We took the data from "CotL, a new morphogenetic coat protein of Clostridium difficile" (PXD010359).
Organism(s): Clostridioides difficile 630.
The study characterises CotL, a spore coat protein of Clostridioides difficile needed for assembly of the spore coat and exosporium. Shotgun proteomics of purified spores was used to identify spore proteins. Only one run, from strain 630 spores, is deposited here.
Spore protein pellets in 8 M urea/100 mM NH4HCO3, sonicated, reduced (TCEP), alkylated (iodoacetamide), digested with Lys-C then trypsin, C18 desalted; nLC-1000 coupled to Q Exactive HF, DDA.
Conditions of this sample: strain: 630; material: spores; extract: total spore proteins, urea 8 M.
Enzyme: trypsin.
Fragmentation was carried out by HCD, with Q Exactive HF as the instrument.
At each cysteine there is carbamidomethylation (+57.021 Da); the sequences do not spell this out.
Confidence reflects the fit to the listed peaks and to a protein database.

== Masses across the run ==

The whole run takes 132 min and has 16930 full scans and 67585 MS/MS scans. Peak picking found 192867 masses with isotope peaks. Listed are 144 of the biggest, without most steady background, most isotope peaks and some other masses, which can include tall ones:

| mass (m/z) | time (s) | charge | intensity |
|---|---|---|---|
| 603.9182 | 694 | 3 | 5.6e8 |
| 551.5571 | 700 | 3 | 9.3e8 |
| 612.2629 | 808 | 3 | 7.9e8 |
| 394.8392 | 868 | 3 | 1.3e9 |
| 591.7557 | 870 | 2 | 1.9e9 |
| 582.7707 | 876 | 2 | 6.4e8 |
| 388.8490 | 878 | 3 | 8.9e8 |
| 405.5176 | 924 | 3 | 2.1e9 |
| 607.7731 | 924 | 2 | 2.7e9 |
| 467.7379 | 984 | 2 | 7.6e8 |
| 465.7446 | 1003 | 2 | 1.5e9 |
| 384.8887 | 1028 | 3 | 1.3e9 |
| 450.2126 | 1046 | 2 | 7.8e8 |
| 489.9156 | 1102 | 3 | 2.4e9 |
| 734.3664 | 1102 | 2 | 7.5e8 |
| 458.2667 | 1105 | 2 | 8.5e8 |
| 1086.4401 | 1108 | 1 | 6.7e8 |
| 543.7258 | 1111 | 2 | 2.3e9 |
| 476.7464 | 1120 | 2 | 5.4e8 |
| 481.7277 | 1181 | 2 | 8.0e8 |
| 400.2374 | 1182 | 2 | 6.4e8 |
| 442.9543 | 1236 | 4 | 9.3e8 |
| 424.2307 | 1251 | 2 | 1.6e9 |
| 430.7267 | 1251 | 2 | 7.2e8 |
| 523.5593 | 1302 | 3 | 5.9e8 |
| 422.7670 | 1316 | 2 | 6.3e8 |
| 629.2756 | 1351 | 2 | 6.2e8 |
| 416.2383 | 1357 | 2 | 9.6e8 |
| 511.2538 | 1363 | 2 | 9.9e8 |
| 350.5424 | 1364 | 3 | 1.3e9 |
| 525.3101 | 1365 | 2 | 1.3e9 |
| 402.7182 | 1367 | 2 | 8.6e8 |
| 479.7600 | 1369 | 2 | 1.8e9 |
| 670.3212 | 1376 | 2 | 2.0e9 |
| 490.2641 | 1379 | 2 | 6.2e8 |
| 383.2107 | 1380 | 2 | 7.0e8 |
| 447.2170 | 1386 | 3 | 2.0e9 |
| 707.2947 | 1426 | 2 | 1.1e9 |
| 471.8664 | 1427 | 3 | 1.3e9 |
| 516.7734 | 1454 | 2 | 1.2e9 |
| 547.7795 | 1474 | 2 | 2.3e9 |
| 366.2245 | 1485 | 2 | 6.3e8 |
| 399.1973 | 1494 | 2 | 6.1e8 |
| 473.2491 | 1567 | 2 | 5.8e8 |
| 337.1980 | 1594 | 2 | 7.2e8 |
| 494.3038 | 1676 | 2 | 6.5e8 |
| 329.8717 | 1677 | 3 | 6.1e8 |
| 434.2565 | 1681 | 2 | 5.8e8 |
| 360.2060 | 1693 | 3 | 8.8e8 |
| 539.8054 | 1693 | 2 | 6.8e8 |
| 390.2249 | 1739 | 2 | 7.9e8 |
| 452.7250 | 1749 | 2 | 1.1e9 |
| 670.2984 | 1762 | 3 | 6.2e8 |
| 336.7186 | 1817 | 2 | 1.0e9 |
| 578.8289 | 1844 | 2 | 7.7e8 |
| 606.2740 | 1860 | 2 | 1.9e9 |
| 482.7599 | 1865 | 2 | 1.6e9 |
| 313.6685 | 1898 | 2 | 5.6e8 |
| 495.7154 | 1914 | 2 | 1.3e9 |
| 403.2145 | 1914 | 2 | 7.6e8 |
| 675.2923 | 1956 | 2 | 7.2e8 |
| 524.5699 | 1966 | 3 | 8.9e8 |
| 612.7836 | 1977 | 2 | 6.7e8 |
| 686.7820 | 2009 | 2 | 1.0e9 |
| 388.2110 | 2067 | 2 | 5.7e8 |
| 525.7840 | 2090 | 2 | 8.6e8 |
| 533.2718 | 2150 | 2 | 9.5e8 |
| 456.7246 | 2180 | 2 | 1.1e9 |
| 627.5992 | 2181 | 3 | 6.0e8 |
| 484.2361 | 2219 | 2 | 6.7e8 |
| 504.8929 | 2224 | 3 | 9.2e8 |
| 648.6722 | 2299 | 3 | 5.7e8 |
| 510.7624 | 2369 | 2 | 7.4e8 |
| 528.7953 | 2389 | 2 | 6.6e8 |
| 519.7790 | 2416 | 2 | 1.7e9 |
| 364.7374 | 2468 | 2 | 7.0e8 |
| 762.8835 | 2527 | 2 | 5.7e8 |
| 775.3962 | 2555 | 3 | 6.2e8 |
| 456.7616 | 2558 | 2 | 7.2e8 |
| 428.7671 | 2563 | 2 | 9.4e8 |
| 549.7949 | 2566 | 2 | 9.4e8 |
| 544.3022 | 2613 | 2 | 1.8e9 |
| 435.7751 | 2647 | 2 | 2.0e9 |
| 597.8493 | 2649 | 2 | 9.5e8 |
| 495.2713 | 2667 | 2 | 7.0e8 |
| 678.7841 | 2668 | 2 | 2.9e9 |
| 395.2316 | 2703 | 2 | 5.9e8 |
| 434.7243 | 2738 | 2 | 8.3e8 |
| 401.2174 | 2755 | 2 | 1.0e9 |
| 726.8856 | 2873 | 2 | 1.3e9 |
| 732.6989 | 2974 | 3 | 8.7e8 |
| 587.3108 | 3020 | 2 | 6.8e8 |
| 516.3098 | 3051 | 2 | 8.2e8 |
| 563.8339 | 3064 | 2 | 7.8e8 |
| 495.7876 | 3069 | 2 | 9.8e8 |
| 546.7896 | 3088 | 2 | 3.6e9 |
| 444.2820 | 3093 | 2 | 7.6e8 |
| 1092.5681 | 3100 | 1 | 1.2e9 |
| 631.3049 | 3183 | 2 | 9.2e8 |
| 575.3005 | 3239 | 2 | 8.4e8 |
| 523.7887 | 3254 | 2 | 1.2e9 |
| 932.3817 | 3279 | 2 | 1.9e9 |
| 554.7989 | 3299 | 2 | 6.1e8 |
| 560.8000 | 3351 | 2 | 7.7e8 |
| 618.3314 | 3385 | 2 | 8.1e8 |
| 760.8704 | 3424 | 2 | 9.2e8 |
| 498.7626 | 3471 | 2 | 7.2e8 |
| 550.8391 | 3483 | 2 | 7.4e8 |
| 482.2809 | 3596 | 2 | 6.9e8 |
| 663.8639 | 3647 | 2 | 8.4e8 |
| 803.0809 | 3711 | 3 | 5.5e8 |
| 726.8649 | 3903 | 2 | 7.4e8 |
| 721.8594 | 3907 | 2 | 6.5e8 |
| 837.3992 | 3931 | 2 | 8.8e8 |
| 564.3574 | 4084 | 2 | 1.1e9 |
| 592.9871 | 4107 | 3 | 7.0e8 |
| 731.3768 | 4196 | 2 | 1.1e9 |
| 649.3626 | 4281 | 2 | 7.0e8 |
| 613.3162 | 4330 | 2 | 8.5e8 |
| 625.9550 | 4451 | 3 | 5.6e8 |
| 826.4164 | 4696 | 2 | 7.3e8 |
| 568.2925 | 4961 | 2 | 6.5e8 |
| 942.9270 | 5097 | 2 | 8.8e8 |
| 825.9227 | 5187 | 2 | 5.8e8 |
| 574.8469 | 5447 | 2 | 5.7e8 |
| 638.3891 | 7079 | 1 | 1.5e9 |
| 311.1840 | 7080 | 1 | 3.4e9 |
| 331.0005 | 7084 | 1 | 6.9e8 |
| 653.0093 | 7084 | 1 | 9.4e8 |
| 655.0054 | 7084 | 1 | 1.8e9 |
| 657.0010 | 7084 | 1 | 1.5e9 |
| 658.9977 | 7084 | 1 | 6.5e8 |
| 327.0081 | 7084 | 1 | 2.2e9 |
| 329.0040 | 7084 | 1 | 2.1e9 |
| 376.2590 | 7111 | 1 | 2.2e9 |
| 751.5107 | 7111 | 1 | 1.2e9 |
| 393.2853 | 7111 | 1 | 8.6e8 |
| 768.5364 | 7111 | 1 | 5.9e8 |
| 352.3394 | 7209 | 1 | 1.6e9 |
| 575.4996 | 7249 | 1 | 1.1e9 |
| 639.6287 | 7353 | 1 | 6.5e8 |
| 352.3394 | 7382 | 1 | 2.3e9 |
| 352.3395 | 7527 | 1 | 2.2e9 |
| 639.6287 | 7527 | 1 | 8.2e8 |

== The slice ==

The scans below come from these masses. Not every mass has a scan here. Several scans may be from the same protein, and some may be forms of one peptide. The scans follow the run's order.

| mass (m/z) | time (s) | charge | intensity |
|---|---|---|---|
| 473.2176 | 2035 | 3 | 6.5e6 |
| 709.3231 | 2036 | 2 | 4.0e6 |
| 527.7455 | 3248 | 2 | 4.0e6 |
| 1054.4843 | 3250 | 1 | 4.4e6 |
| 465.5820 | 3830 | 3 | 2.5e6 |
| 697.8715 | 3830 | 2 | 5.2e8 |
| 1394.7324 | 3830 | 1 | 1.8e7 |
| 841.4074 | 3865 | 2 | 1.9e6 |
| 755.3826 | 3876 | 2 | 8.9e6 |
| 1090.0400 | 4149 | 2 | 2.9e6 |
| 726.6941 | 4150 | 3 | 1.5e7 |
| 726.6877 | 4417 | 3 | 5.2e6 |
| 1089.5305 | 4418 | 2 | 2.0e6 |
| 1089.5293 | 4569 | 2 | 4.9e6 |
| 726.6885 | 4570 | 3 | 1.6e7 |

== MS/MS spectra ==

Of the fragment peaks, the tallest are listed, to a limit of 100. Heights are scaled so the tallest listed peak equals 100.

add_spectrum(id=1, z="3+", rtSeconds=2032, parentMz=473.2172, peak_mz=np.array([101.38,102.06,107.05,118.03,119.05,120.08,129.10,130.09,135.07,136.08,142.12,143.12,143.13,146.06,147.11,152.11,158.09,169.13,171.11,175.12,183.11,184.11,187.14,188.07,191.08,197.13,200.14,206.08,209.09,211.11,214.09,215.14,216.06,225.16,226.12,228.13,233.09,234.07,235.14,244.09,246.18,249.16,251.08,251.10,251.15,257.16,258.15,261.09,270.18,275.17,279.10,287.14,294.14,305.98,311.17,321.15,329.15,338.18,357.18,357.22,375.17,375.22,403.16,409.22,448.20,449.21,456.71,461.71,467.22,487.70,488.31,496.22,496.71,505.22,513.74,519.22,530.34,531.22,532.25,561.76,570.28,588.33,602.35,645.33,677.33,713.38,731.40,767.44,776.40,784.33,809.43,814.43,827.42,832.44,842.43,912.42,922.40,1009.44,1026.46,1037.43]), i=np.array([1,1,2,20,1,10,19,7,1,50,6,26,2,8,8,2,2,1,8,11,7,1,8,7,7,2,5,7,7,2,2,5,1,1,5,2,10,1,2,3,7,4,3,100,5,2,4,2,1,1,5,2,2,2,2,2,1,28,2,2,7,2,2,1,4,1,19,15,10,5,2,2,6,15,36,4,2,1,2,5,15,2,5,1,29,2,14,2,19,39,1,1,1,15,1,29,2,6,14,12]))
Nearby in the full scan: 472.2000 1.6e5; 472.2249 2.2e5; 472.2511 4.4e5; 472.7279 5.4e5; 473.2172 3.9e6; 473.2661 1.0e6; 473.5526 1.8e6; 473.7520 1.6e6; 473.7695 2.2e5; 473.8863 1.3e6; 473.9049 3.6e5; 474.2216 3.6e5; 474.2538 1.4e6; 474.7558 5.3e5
Explained peaks: 102.06: immonium E | 136.08: immonium Y | 158.09: y1-NH3 | 175.12: y1 | 200.14: internal-IN-CO | 226.12: internal-KN[Ammonia-loss] | 228.13: internal-IN | 251.10: a2 | 261.09: b2-H2O | 279.10: b2 | 321.15: y2-NH3 | 338.18: y2 | 448.20: y7-NH3++ | 449.21: y3-H2O | 456.71: y7++ | 467.22: y3 | 505.22: y8-NH3++ | 513.74: y8++ | 561.76: y9-NH3++ | 570.28: y9++ | 784.33: y6 | 912.42: y7 | 1009.44: y8-NH3 | 1026.46: y8
Peptide: DYINKN[Ammonia-loss]GYEYR, 70%

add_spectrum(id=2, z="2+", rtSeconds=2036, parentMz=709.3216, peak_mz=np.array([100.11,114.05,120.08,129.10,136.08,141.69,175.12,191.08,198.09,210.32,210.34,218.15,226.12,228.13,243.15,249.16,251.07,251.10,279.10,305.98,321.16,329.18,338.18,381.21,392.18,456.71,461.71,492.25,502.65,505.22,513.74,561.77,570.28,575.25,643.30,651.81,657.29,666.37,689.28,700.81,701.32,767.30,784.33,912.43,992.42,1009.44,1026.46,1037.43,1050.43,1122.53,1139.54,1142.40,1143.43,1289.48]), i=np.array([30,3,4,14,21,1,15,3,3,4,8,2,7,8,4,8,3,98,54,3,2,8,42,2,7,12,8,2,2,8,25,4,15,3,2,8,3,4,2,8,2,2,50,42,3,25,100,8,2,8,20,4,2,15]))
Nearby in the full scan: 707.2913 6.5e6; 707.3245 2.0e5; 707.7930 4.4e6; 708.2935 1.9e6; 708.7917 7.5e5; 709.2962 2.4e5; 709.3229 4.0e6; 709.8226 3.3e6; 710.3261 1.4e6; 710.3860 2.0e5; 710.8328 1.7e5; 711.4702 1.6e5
Explained peaks: 136.08: immonium Y | 175.12: y1 | 226.12: internal-KN[Ammonia-loss] | 228.13: internal-IN | 243.15: internal-NK | 251.10: a2 | 279.10: b2 | 321.16: y2-NH3 | 338.18: y2 | 392.18: b3 | 456.71: y7++ | 505.22: y8-NH3++ | 513.74: y8++ | 561.77: y9-NH3++ | 570.28: y9++ | 643.30: y10-NH3++ | 651.81: y10++ | 700.81: p-NH3++ | 767.30: y6-NH3 | 784.33: y6 | 912.43: y7 | 1009.44: y8-NH3 | 1026.46: y8 | 1122.53: y9-NH3 | 1139.54: y9
Peptide: DYINKN[Ammonia-loss]GYEYR, 70%

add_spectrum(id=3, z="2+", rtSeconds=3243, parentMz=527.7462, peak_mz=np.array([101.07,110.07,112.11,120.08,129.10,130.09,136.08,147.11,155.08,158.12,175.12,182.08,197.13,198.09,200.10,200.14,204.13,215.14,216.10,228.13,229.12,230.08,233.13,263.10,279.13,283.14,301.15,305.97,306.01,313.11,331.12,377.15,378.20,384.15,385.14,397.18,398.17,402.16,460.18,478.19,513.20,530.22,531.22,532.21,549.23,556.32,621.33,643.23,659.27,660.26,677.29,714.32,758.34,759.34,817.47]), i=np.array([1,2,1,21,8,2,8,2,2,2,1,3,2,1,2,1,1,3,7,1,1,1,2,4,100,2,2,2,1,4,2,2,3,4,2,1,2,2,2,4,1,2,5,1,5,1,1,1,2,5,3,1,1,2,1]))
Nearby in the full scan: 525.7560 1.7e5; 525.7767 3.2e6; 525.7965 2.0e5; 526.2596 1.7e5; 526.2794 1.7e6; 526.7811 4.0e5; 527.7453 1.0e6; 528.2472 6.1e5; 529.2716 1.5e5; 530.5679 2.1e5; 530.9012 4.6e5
Explained peaks: 101.07: immonium Q | 120.08: immonium F | 136.08: immonium Y | 182.08: y1 | 197.13: internal-VP | 198.09: internal-NT-H2O | 200.10: internal-AQ | 200.14: internal-QV-CO | 216.10: internal-NT | 228.13: internal-QV | 230.08: internal-DN | 263.10: b2 | 279.13: y2 | 283.14: internal-TAQ-H2O | 301.15: internal-TAQ | 313.11: internal-DNT-H2O | 331.12: internal-DNT | 377.15: b3 | 378.20: y3 | 402.16: internal-DNTA | 460.18: b4-H2O | 478.19: b4 | 531.22: b5-H2O | 532.21: b5-NH3 | 549.23: b5 | 659.27: b6-H2O | 660.26: b6-NH3 | 677.29: b6 | 758.34: b7-H2O | 759.34: b7-NH3
Peptide: FDNTAQVPY, 99%

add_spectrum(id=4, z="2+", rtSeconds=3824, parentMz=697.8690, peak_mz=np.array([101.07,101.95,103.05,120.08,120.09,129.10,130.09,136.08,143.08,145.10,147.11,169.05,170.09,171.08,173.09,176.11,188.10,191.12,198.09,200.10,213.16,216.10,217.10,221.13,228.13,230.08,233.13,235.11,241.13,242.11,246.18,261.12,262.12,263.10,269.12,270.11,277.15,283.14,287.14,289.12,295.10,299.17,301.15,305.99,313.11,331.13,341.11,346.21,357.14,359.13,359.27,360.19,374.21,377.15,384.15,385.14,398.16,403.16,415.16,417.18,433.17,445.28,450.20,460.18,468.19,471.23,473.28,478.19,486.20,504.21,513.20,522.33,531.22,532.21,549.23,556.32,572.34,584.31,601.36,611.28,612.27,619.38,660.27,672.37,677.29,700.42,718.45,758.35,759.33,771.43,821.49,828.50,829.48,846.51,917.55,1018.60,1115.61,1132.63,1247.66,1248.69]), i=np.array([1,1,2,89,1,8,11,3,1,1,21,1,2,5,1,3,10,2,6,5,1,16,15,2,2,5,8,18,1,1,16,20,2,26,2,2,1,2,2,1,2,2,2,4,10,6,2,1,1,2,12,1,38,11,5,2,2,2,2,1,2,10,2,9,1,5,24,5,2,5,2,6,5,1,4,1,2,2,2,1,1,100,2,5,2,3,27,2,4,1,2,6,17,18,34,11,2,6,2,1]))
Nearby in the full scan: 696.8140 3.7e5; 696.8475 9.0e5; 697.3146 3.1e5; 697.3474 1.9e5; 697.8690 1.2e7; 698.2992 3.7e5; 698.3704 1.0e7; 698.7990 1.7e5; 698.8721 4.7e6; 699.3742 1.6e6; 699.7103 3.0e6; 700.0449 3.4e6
Compared with scan 3, the neutral mass is about 340.25 Da heavier. Shared peaks include that scan's b2, b3, b4, b5 and b6. Shifted by that mass: scan 3's y1 to 522.33 (y4 here), y2 to 619.38 (y5 here), y3 to 718.45 (y6 here).
Explained peaks: 101.07: immonium Q | 120.08: immonium F | 129.10: y1-H2O | 130.09: y1-NH3 | 136.08: immonium Y | 145.10: internal-TA-CO | 147.11: y1 | 173.09: internal-TA | 188.10: internal-NT-CO | 198.09: internal-NT-H2O | 200.10: internal-AQ | 213.16: internal-LV | 216.10: internal-NT | 228.13: internal-QV | 230.08: internal-DN | 233.13: internal-PY-CO | 235.11: a2 | 246.18: y2 | 261.12: internal-PY | 263.10: b2 | 269.12: internal-NTA-H2O | 277.15: internal-YL | 283.14: internal-TAQ-H2O | 287.14: internal-NTA | 299.17: internal-AQV | 301.15: internal-TAQ | 313.11: internal-DNT-H2O | 331.13: internal-DNT | 359.13: b3-H2O | 359.27: y3 | 360.19: internal-VPY | 374.21: internal-PYL | 377.15: b3 | 450.20: a4 | 460.18: b4-H2O | 473.28: internal-VPYL | 478.19: b4 | 522.33: y4 | 531.22: b5-H2O | 549.23: b5 | 619.38: y5 | 677.29: b6 | 718.45: y6 | 758.35: b7-H2O | 759.33: b7-NH3 | 829.48: y7-NH3 | 846.51: y7 | 917.55: y8 | 1018.60: y9 | 1115.61: y10-NH3 | 1132.63: y10 | 1247.66: y11
Peptide: FDNTAQVPYLVK, 99%

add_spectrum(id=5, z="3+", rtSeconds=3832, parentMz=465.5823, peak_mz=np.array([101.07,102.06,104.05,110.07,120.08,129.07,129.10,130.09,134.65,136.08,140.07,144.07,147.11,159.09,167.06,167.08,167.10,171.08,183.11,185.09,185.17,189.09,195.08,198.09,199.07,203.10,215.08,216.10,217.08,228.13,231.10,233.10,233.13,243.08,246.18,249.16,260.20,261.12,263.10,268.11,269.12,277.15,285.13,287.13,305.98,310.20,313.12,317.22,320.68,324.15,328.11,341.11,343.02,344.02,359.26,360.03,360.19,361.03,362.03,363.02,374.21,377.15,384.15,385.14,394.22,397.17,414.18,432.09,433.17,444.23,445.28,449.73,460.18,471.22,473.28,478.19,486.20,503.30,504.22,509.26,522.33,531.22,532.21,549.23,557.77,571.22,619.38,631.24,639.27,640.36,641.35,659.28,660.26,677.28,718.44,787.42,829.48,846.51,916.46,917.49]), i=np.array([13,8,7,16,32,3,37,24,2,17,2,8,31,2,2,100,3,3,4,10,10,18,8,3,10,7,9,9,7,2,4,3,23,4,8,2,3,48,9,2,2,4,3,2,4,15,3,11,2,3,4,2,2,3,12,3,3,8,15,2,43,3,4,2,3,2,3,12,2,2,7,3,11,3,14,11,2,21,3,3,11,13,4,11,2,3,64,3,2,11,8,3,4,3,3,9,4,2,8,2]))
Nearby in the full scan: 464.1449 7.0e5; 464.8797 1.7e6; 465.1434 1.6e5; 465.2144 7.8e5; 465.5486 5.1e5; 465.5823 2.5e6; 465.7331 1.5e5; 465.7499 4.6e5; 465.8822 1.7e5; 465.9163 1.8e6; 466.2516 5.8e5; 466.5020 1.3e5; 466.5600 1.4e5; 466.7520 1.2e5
The same neutral mass as scan 4, in a different charge state and at about the same time. The peaks in common include scan 4's b5, b6, y1, y2, y3, y4, y5 and y7.
Explained peaks: 101.07: immonium Q | 120.08: immonium F | 129.10: y1-H2O | 130.09: y1-NH3 | 136.08: immonium Y | 147.11: y1 | 246.18: y2 | 263.10: b2 | 269.12: internal-NTA-H2O | 287.13: internal-NTA | 310.20: y5++ | 359.26: y3 | 360.19: internal-VPY | 374.21: internal-PYL | 377.15: b3 | 460.18: b4-H2O | 473.28: internal-VPYL | 478.19: b4 | 522.33: y4 | 531.22: b5-H2O | 532.21: b5-NH3 | 549.23: b5 | 619.38: y5 | 659.28: b6-H2O | 660.26: b6-NH3 | 677.28: b6 | 829.48: y7-NH3 | 846.51: y7
Peptide: FDNTAQVPYLVK, 99%
Probable second peptide in the scan: EMDTEFHWGLK (3+), giving 260.20: y2 | 317.22: y3 | 503.30: y4 | 640.36: y5 | 787.42: y6

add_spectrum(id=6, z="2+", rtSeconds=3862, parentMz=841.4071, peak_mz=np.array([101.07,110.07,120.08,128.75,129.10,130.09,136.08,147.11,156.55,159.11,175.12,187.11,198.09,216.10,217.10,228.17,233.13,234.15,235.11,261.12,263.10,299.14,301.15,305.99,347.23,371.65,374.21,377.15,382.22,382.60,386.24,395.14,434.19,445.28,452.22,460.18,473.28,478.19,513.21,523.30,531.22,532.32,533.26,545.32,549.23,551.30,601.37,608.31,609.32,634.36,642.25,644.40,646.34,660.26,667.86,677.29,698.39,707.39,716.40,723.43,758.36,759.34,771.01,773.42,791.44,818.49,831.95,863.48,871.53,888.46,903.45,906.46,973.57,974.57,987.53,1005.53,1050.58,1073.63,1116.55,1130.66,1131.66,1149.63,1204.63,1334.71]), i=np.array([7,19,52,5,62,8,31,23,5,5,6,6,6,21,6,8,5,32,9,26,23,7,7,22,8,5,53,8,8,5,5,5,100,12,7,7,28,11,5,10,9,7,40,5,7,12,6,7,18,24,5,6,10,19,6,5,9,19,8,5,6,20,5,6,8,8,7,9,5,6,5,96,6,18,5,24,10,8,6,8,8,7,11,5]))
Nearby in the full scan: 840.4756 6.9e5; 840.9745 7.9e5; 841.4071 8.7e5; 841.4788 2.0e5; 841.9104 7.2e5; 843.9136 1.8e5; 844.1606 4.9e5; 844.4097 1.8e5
Relative to scan 5, this peptide measures about 287.07 Da heavier. Shared peaks include that scan's b2, b3, b4, b5 and b6. Shifted by that mass: that scan's y1 to 434.19 (y4 here), y2 to 533.26 (y5 here), y3 to 646.34 (y6 here), y5 to 906.46 (y8 here).
Explained peaks: 101.07: immonium Q | 120.08: immonium F | 136.08: immonium Y | 198.09: internal-NT-H2O | 216.10: internal-NT | 228.17: internal-VK | 233.13: internal-PY-CO | 235.11: a2 | 261.12: internal-PY | 263.10: b2 | 301.15: internal-TAQ | 374.21: internal-PYL | 377.15: b3 | 434.19: y4 | 460.18: b4-H2O | 473.28: internal-VPYL | 478.19: b4 | 531.22: b5-H2O | 533.26: y5 | 549.23: b5 | 601.37: internal-PYLVK | 646.34: y6 | 660.26: b6-NH3 | 677.29: b6 | 716.40: internal-PYLVKD | 759.34: b7-NH3 | 888.46: y8-H2O | 906.46: y8 | 1005.53: y9 | 1116.55: y10-NH3 | 1204.63: y11
Peptide: FDNTAQVPYLVKDGD, 99%

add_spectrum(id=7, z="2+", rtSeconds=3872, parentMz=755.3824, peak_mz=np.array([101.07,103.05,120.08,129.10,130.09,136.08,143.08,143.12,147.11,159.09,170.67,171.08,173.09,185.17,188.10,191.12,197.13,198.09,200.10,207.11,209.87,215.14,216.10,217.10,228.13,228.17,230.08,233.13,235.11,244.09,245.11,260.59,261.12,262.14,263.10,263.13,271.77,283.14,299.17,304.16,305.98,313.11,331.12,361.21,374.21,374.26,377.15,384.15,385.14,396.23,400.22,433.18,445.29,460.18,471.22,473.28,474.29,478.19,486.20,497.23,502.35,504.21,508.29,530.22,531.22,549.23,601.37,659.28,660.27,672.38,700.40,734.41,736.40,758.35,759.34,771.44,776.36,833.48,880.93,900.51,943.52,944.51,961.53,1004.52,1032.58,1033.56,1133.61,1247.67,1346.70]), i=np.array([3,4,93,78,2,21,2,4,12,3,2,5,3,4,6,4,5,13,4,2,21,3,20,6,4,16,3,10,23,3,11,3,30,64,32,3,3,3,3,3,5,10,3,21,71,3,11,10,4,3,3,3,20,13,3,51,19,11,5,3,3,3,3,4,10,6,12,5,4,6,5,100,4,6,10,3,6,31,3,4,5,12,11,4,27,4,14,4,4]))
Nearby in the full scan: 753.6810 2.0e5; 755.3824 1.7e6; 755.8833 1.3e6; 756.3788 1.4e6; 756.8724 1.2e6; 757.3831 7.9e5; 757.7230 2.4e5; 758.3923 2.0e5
Relative to scan 5, this peptide measures about 115.03 Da heavier. Shared peaks include scan 5's b2, b3, b4 and b5. Shifted by that mass: scan 5's y1 to 262.14 (y2 here), y2 to 361.21 (y3 here), y3 to 474.29 (y4 here), y5 to 734.41 (y6 here), y7 to 961.53 (y8 here).
Explained peaks: 101.07: immonium Q | 120.08: immonium F | 136.08: immonium Y | 173.09: internal-TA | 188.10: internal-NT-CO | 197.13: internal-VP | 198.09: internal-NT-H2O | 200.10: internal-AQ | 216.10: internal-NT | 228.13: internal-QV | 228.17: internal-VK | 230.08: internal-DN | 233.13: internal-PY-CO | 235.11: a2 | 245.11: y2-NH3 | 261.12: internal-PY | 262.14: y2 | 263.10: b2 | 299.17: internal-AQV | 313.11: internal-DNT-H2O | 331.12: internal-DNT | 361.21: y3 | 374.21: internal-PYL | 377.15: b3 | 396.23: internal-AQVP | 400.22: internal-TAQV | 460.18: b4-H2O | 473.28: internal-VPYL | 474.29: y4 | 478.19: b4 | 531.22: b5-H2O | 549.23: b5 | 659.28: b6-H2O | 660.27: b6-NH3 | 734.41: y6 | 758.35: b7-H2O | 759.34: b7-NH3 | 776.36: b7 | 833.48: y7 | 943.52: y8-H2O | 944.51: y8-NH3 | 961.53: y8 | 1032.58: y9 | 1133.61: y10 | 1247.67: y11
Peptide: FDNTAQVPYLVKD, 99%

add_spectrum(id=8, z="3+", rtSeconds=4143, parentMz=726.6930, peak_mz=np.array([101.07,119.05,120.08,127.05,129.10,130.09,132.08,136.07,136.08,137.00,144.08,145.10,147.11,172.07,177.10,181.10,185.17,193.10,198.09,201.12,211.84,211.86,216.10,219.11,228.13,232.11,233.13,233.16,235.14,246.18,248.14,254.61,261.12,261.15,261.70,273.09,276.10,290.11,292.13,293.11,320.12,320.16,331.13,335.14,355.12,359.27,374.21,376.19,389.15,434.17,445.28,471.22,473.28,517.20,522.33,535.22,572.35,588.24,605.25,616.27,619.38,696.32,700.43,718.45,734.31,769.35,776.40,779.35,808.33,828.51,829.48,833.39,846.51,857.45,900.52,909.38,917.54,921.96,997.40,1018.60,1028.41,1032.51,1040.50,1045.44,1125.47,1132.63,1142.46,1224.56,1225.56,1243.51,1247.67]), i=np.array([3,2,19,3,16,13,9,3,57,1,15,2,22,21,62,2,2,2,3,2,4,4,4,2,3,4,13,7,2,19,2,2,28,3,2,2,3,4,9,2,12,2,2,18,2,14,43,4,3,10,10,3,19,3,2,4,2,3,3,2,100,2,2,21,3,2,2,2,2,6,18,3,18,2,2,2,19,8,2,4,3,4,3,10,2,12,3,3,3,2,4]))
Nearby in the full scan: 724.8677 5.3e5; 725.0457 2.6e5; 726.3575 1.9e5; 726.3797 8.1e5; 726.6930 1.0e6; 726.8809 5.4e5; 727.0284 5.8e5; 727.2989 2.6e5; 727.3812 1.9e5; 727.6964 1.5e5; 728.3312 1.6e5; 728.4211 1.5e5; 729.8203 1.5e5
Explained peaks: 101.07: immonium Q | 120.08: immonium F | 129.10: y1-H2O | 130.09: y1-NH3 | 136.08: immonium Y | 144.08: a2 | 147.11: y1 | 172.07: b2 | 198.09: internal-NT-H2O | 216.10: internal-NT | 228.13: internal-QV | 233.13: internal-PY-CO | 246.18: y2 | 261.12: internal-PY | 293.11: internal-YE | 335.14: b3 | 359.27: y3 | 374.21: internal-PYL | 473.28: internal-VPYL | 522.33: y4 | 619.38: y5 | 718.45: y6 | 829.48: y7-NH3 | 846.51: y7 | 857.45: y14++ | 900.52: y8-NH3 | 917.54: y8 | 921.96: y15++ | 1018.60: y9 | 1028.41: b8-NH3 | 1045.44: b8 | 1132.63: y10 | 1142.46: b9-NH3 | 1243.51: b10-NH3 | 1247.67: y11
Peptide: NGYEYRFDNTAQVPYLVK as its M+1 isotope, 99%

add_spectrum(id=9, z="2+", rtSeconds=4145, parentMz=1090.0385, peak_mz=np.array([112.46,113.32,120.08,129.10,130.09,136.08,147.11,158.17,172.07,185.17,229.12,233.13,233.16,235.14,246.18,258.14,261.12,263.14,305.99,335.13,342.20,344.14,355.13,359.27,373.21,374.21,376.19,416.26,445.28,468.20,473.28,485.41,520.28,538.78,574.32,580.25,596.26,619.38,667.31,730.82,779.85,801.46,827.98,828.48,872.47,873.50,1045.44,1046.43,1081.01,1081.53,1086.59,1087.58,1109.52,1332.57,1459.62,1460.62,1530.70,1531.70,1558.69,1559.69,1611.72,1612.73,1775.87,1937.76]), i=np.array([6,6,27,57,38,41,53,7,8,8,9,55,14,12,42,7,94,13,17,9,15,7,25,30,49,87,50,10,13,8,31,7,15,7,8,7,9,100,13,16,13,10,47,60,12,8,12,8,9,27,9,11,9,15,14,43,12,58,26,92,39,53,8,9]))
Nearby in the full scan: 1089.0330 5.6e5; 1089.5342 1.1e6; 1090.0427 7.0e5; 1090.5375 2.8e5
Explained peaks: 120.08: immonium F | 129.10: y1-H2O | 130.09: y1-NH3 | 136.08: immonium Y | 147.11: y1 | 172.07: b2 | 246.18: y2 | 335.13: b3 | 359.27: y3 | 473.28: internal-VPYL | 580.25: b9++ | 619.38: y5 | 779.85: b13++ | 1045.44: b8 | 1459.62: b12 | 1460.62: b12 isotope | 1558.69: b13 | 1559.69: b13 isotope
Peptide: NGYEYRFDNTAQVPYLVK as its M+2 isotope, 99%

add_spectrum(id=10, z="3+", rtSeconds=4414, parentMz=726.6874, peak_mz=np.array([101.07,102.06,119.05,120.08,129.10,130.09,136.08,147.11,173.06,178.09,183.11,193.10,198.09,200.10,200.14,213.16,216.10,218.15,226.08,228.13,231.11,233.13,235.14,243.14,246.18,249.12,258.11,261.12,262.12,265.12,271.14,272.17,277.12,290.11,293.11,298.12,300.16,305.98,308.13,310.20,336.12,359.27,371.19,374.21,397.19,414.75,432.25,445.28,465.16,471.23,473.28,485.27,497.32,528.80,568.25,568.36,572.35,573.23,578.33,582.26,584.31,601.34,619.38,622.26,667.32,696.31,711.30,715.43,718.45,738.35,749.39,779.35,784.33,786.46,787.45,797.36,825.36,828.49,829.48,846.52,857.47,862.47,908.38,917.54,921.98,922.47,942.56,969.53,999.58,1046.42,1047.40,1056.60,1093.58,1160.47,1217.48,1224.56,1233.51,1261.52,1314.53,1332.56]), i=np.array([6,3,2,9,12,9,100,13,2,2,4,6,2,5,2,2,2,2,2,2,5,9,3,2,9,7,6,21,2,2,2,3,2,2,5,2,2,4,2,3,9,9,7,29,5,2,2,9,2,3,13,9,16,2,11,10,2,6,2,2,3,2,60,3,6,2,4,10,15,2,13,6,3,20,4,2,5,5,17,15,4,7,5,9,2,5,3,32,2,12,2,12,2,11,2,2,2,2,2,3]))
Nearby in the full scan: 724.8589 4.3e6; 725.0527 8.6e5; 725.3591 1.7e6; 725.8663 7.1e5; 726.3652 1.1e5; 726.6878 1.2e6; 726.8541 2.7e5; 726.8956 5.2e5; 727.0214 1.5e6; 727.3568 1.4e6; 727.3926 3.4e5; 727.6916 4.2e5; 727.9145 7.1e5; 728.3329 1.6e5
Against scan 5, the neutral mass is about 783.32 Da heavier. Recurring here: that scan's y1, y2, y3, y5, y5++ and y7. Shifted by that mass: scan 5's b2 to 1046.42 (b8 here), b3 to 1160.47 (b9 here), b4 to 1261.52 (b10 here), b5 to 1332.56 (b11 here).
Explained peaks: 101.07: immonium Q | 102.06: immonium E | 120.08: immonium F | 129.10: y1-H2O | 130.09: y1-NH3 | 136.08: immonium Y | 147.11: y1 | 173.06: b2 | 198.09: internal-NT-H2O | 200.10: internal-AQ | 200.14: internal-QV-CO | 213.16: internal-LV | 216.10: internal-NT | 228.13: internal-QV | 233.13: internal-PY-CO | 246.18: y2 | 261.12: internal-PY | 265.12: internal-YE-CO | 293.11: internal-YE | 308.13: a3 | 310.20: y5++ | 336.12: b3 | 359.27: y3 | 374.21: internal-PYL | 465.16: b4 | 473.28: internal-VPYL | 619.38: y5 | 622.26: b10-H2O++ | 718.45: y6 | 784.33: b6 | 829.48: y7-NH3 | 846.52: y7 | 857.47: y14++ | 917.54: y8 | 921.98: y15++ | 1046.42: b8 | 1160.47: b9 | 1261.52: b10 | 1314.53: b11-H2O | 1332.56: b11
Peptide: N[Deamidated]GYEYRFDNTAQVPYLVK, 98%

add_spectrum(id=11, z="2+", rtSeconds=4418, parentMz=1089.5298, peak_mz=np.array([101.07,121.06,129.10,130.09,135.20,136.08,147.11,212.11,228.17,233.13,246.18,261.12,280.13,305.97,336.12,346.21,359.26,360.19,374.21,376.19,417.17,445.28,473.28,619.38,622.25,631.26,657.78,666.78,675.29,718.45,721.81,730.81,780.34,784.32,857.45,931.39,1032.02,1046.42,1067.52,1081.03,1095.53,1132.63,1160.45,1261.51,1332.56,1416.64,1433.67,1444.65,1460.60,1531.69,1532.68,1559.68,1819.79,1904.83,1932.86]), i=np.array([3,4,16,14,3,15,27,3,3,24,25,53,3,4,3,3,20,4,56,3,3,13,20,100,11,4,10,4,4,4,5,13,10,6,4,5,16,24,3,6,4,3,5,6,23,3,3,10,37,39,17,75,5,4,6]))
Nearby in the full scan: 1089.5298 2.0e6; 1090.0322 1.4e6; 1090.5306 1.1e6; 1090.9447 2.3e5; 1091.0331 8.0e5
Same neutral mass as scan 10, in a different charge state and at about the same time. Recurring here: that scan's b10, b11, y1, y2, y3, y5, y6 and y14++.
Explained peaks: 101.07: immonium Q | 129.10: y1-H2O | 130.09: y1-NH3 | 136.08: immonium Y | 147.11: y1 | 228.17: y2-H2O | 233.13: internal-PY-CO | 246.18: y2 | 261.12: internal-PY | 336.12: b3 | 359.26: y3 | 360.19: internal-VPY | 374.21: internal-PYL | 473.28: internal-VPYL | 619.38: y5 | 622.25: b10-H2O++ | 631.26: b10++ | 657.78: b11-H2O++ | 666.78: b11++ | 718.45: y6 | 721.81: b12-H2O++ | 730.81: b12++ | 780.34: b13++ | 784.32: b6 | 857.45: y14++ | 931.39: b7 | 1032.02: y17++ | 1046.42: b8 | 1081.03: p-NH3++ | 1132.63: y10 | 1160.45: b9 | 1261.51: b10 | 1332.56: b11 | 1460.60: b12 | 1559.68: b13 | 1819.79: b15 | 1932.86: b16
Peptide: N[Deamidated]GYEYRFDNTAQVPYLVK, 99%

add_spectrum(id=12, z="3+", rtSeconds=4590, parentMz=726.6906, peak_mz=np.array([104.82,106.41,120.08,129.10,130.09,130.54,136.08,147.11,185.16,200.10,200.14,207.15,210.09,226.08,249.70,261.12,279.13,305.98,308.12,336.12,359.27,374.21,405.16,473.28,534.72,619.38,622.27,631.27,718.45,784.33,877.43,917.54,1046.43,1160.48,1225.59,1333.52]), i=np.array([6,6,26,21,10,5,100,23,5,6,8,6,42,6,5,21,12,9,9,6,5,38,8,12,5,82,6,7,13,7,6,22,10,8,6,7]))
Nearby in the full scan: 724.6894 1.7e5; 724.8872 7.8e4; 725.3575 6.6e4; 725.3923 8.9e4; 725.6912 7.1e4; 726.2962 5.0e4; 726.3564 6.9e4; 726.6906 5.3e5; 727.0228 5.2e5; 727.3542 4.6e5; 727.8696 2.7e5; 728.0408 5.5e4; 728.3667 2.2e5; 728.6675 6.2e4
Same neutral mass as scan 11, at another charge, but 3 min later. The peaks in common include scan 11's b3, b6, b8, b10++, y1, y3, y5 and y6.
Explained peaks: 120.08: immonium F | 129.10: y1-H2O | 130.09: y1-NH3 | 136.08: immonium Y | 147.11: y1 | 200.10: internal-AQ | 261.12: internal-PY | 308.12: a3 | 336.12: b3 | 359.27: y3 | 374.21: internal-PYL | 473.28: internal-VPYL | 619.38: y5 | 631.27: b10++ | 718.45: y6 | 784.33: b6 | 917.54: y8 | 1046.43: b8
Peptide: N[Deamidated]GYEYRFDNTAQVPYLVK, 95%

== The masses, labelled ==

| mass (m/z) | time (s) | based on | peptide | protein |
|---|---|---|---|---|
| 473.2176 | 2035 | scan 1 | DYINKN[Ammonia-loss]GYEYR (uncertain) | cotE, if the peptide is right |
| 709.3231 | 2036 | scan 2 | DYINKN[Ammonia-loss]GYEYR (uncertain) | cotE, if the peptide is right |
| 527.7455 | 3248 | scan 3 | FDNTAQVPY | cotE |
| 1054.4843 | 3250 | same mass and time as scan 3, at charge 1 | FDNTAQVPY | cotE |
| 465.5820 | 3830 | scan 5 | FDNTAQVPYLVK | cotE |
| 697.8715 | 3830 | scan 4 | FDNTAQVPYLVK | cotE |
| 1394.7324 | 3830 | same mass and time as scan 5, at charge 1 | FDNTAQVPYLVK | cotE |
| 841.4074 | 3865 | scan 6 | FDNTAQVPYLVKDGD | cotE |
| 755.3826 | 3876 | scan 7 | FDNTAQVPYLVKD | cotE |
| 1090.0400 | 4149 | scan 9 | NGYEYRFDNTAQVPYLVK as its M+2 isotope | cotE |
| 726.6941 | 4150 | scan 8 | NGYEYRFDNTAQVPYLVK as its M+1 isotope | cotE |
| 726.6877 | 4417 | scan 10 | N[Deamidated]GYEYRFDNTAQVPYLVK | cotE |
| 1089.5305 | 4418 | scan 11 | N[Deamidated]GYEYRFDNTAQVPYLVK | cotE |
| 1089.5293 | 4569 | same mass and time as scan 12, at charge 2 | N[Deamidated]GYEYRFDNTAQVPYLVK | cotE |
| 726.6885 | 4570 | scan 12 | N[Deamidated]GYEYRFDNTAQVPYLVK | cotE |

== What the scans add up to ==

- Scans 3, 4, 5, 6, 7, 8, 9, 10, 11 and 12: 5 peptides of Peroxiredoxin (cotE, Q18BV5). These scans cover residues 628-648 of its 712 residues. Scans 1 and 2 may belong here too.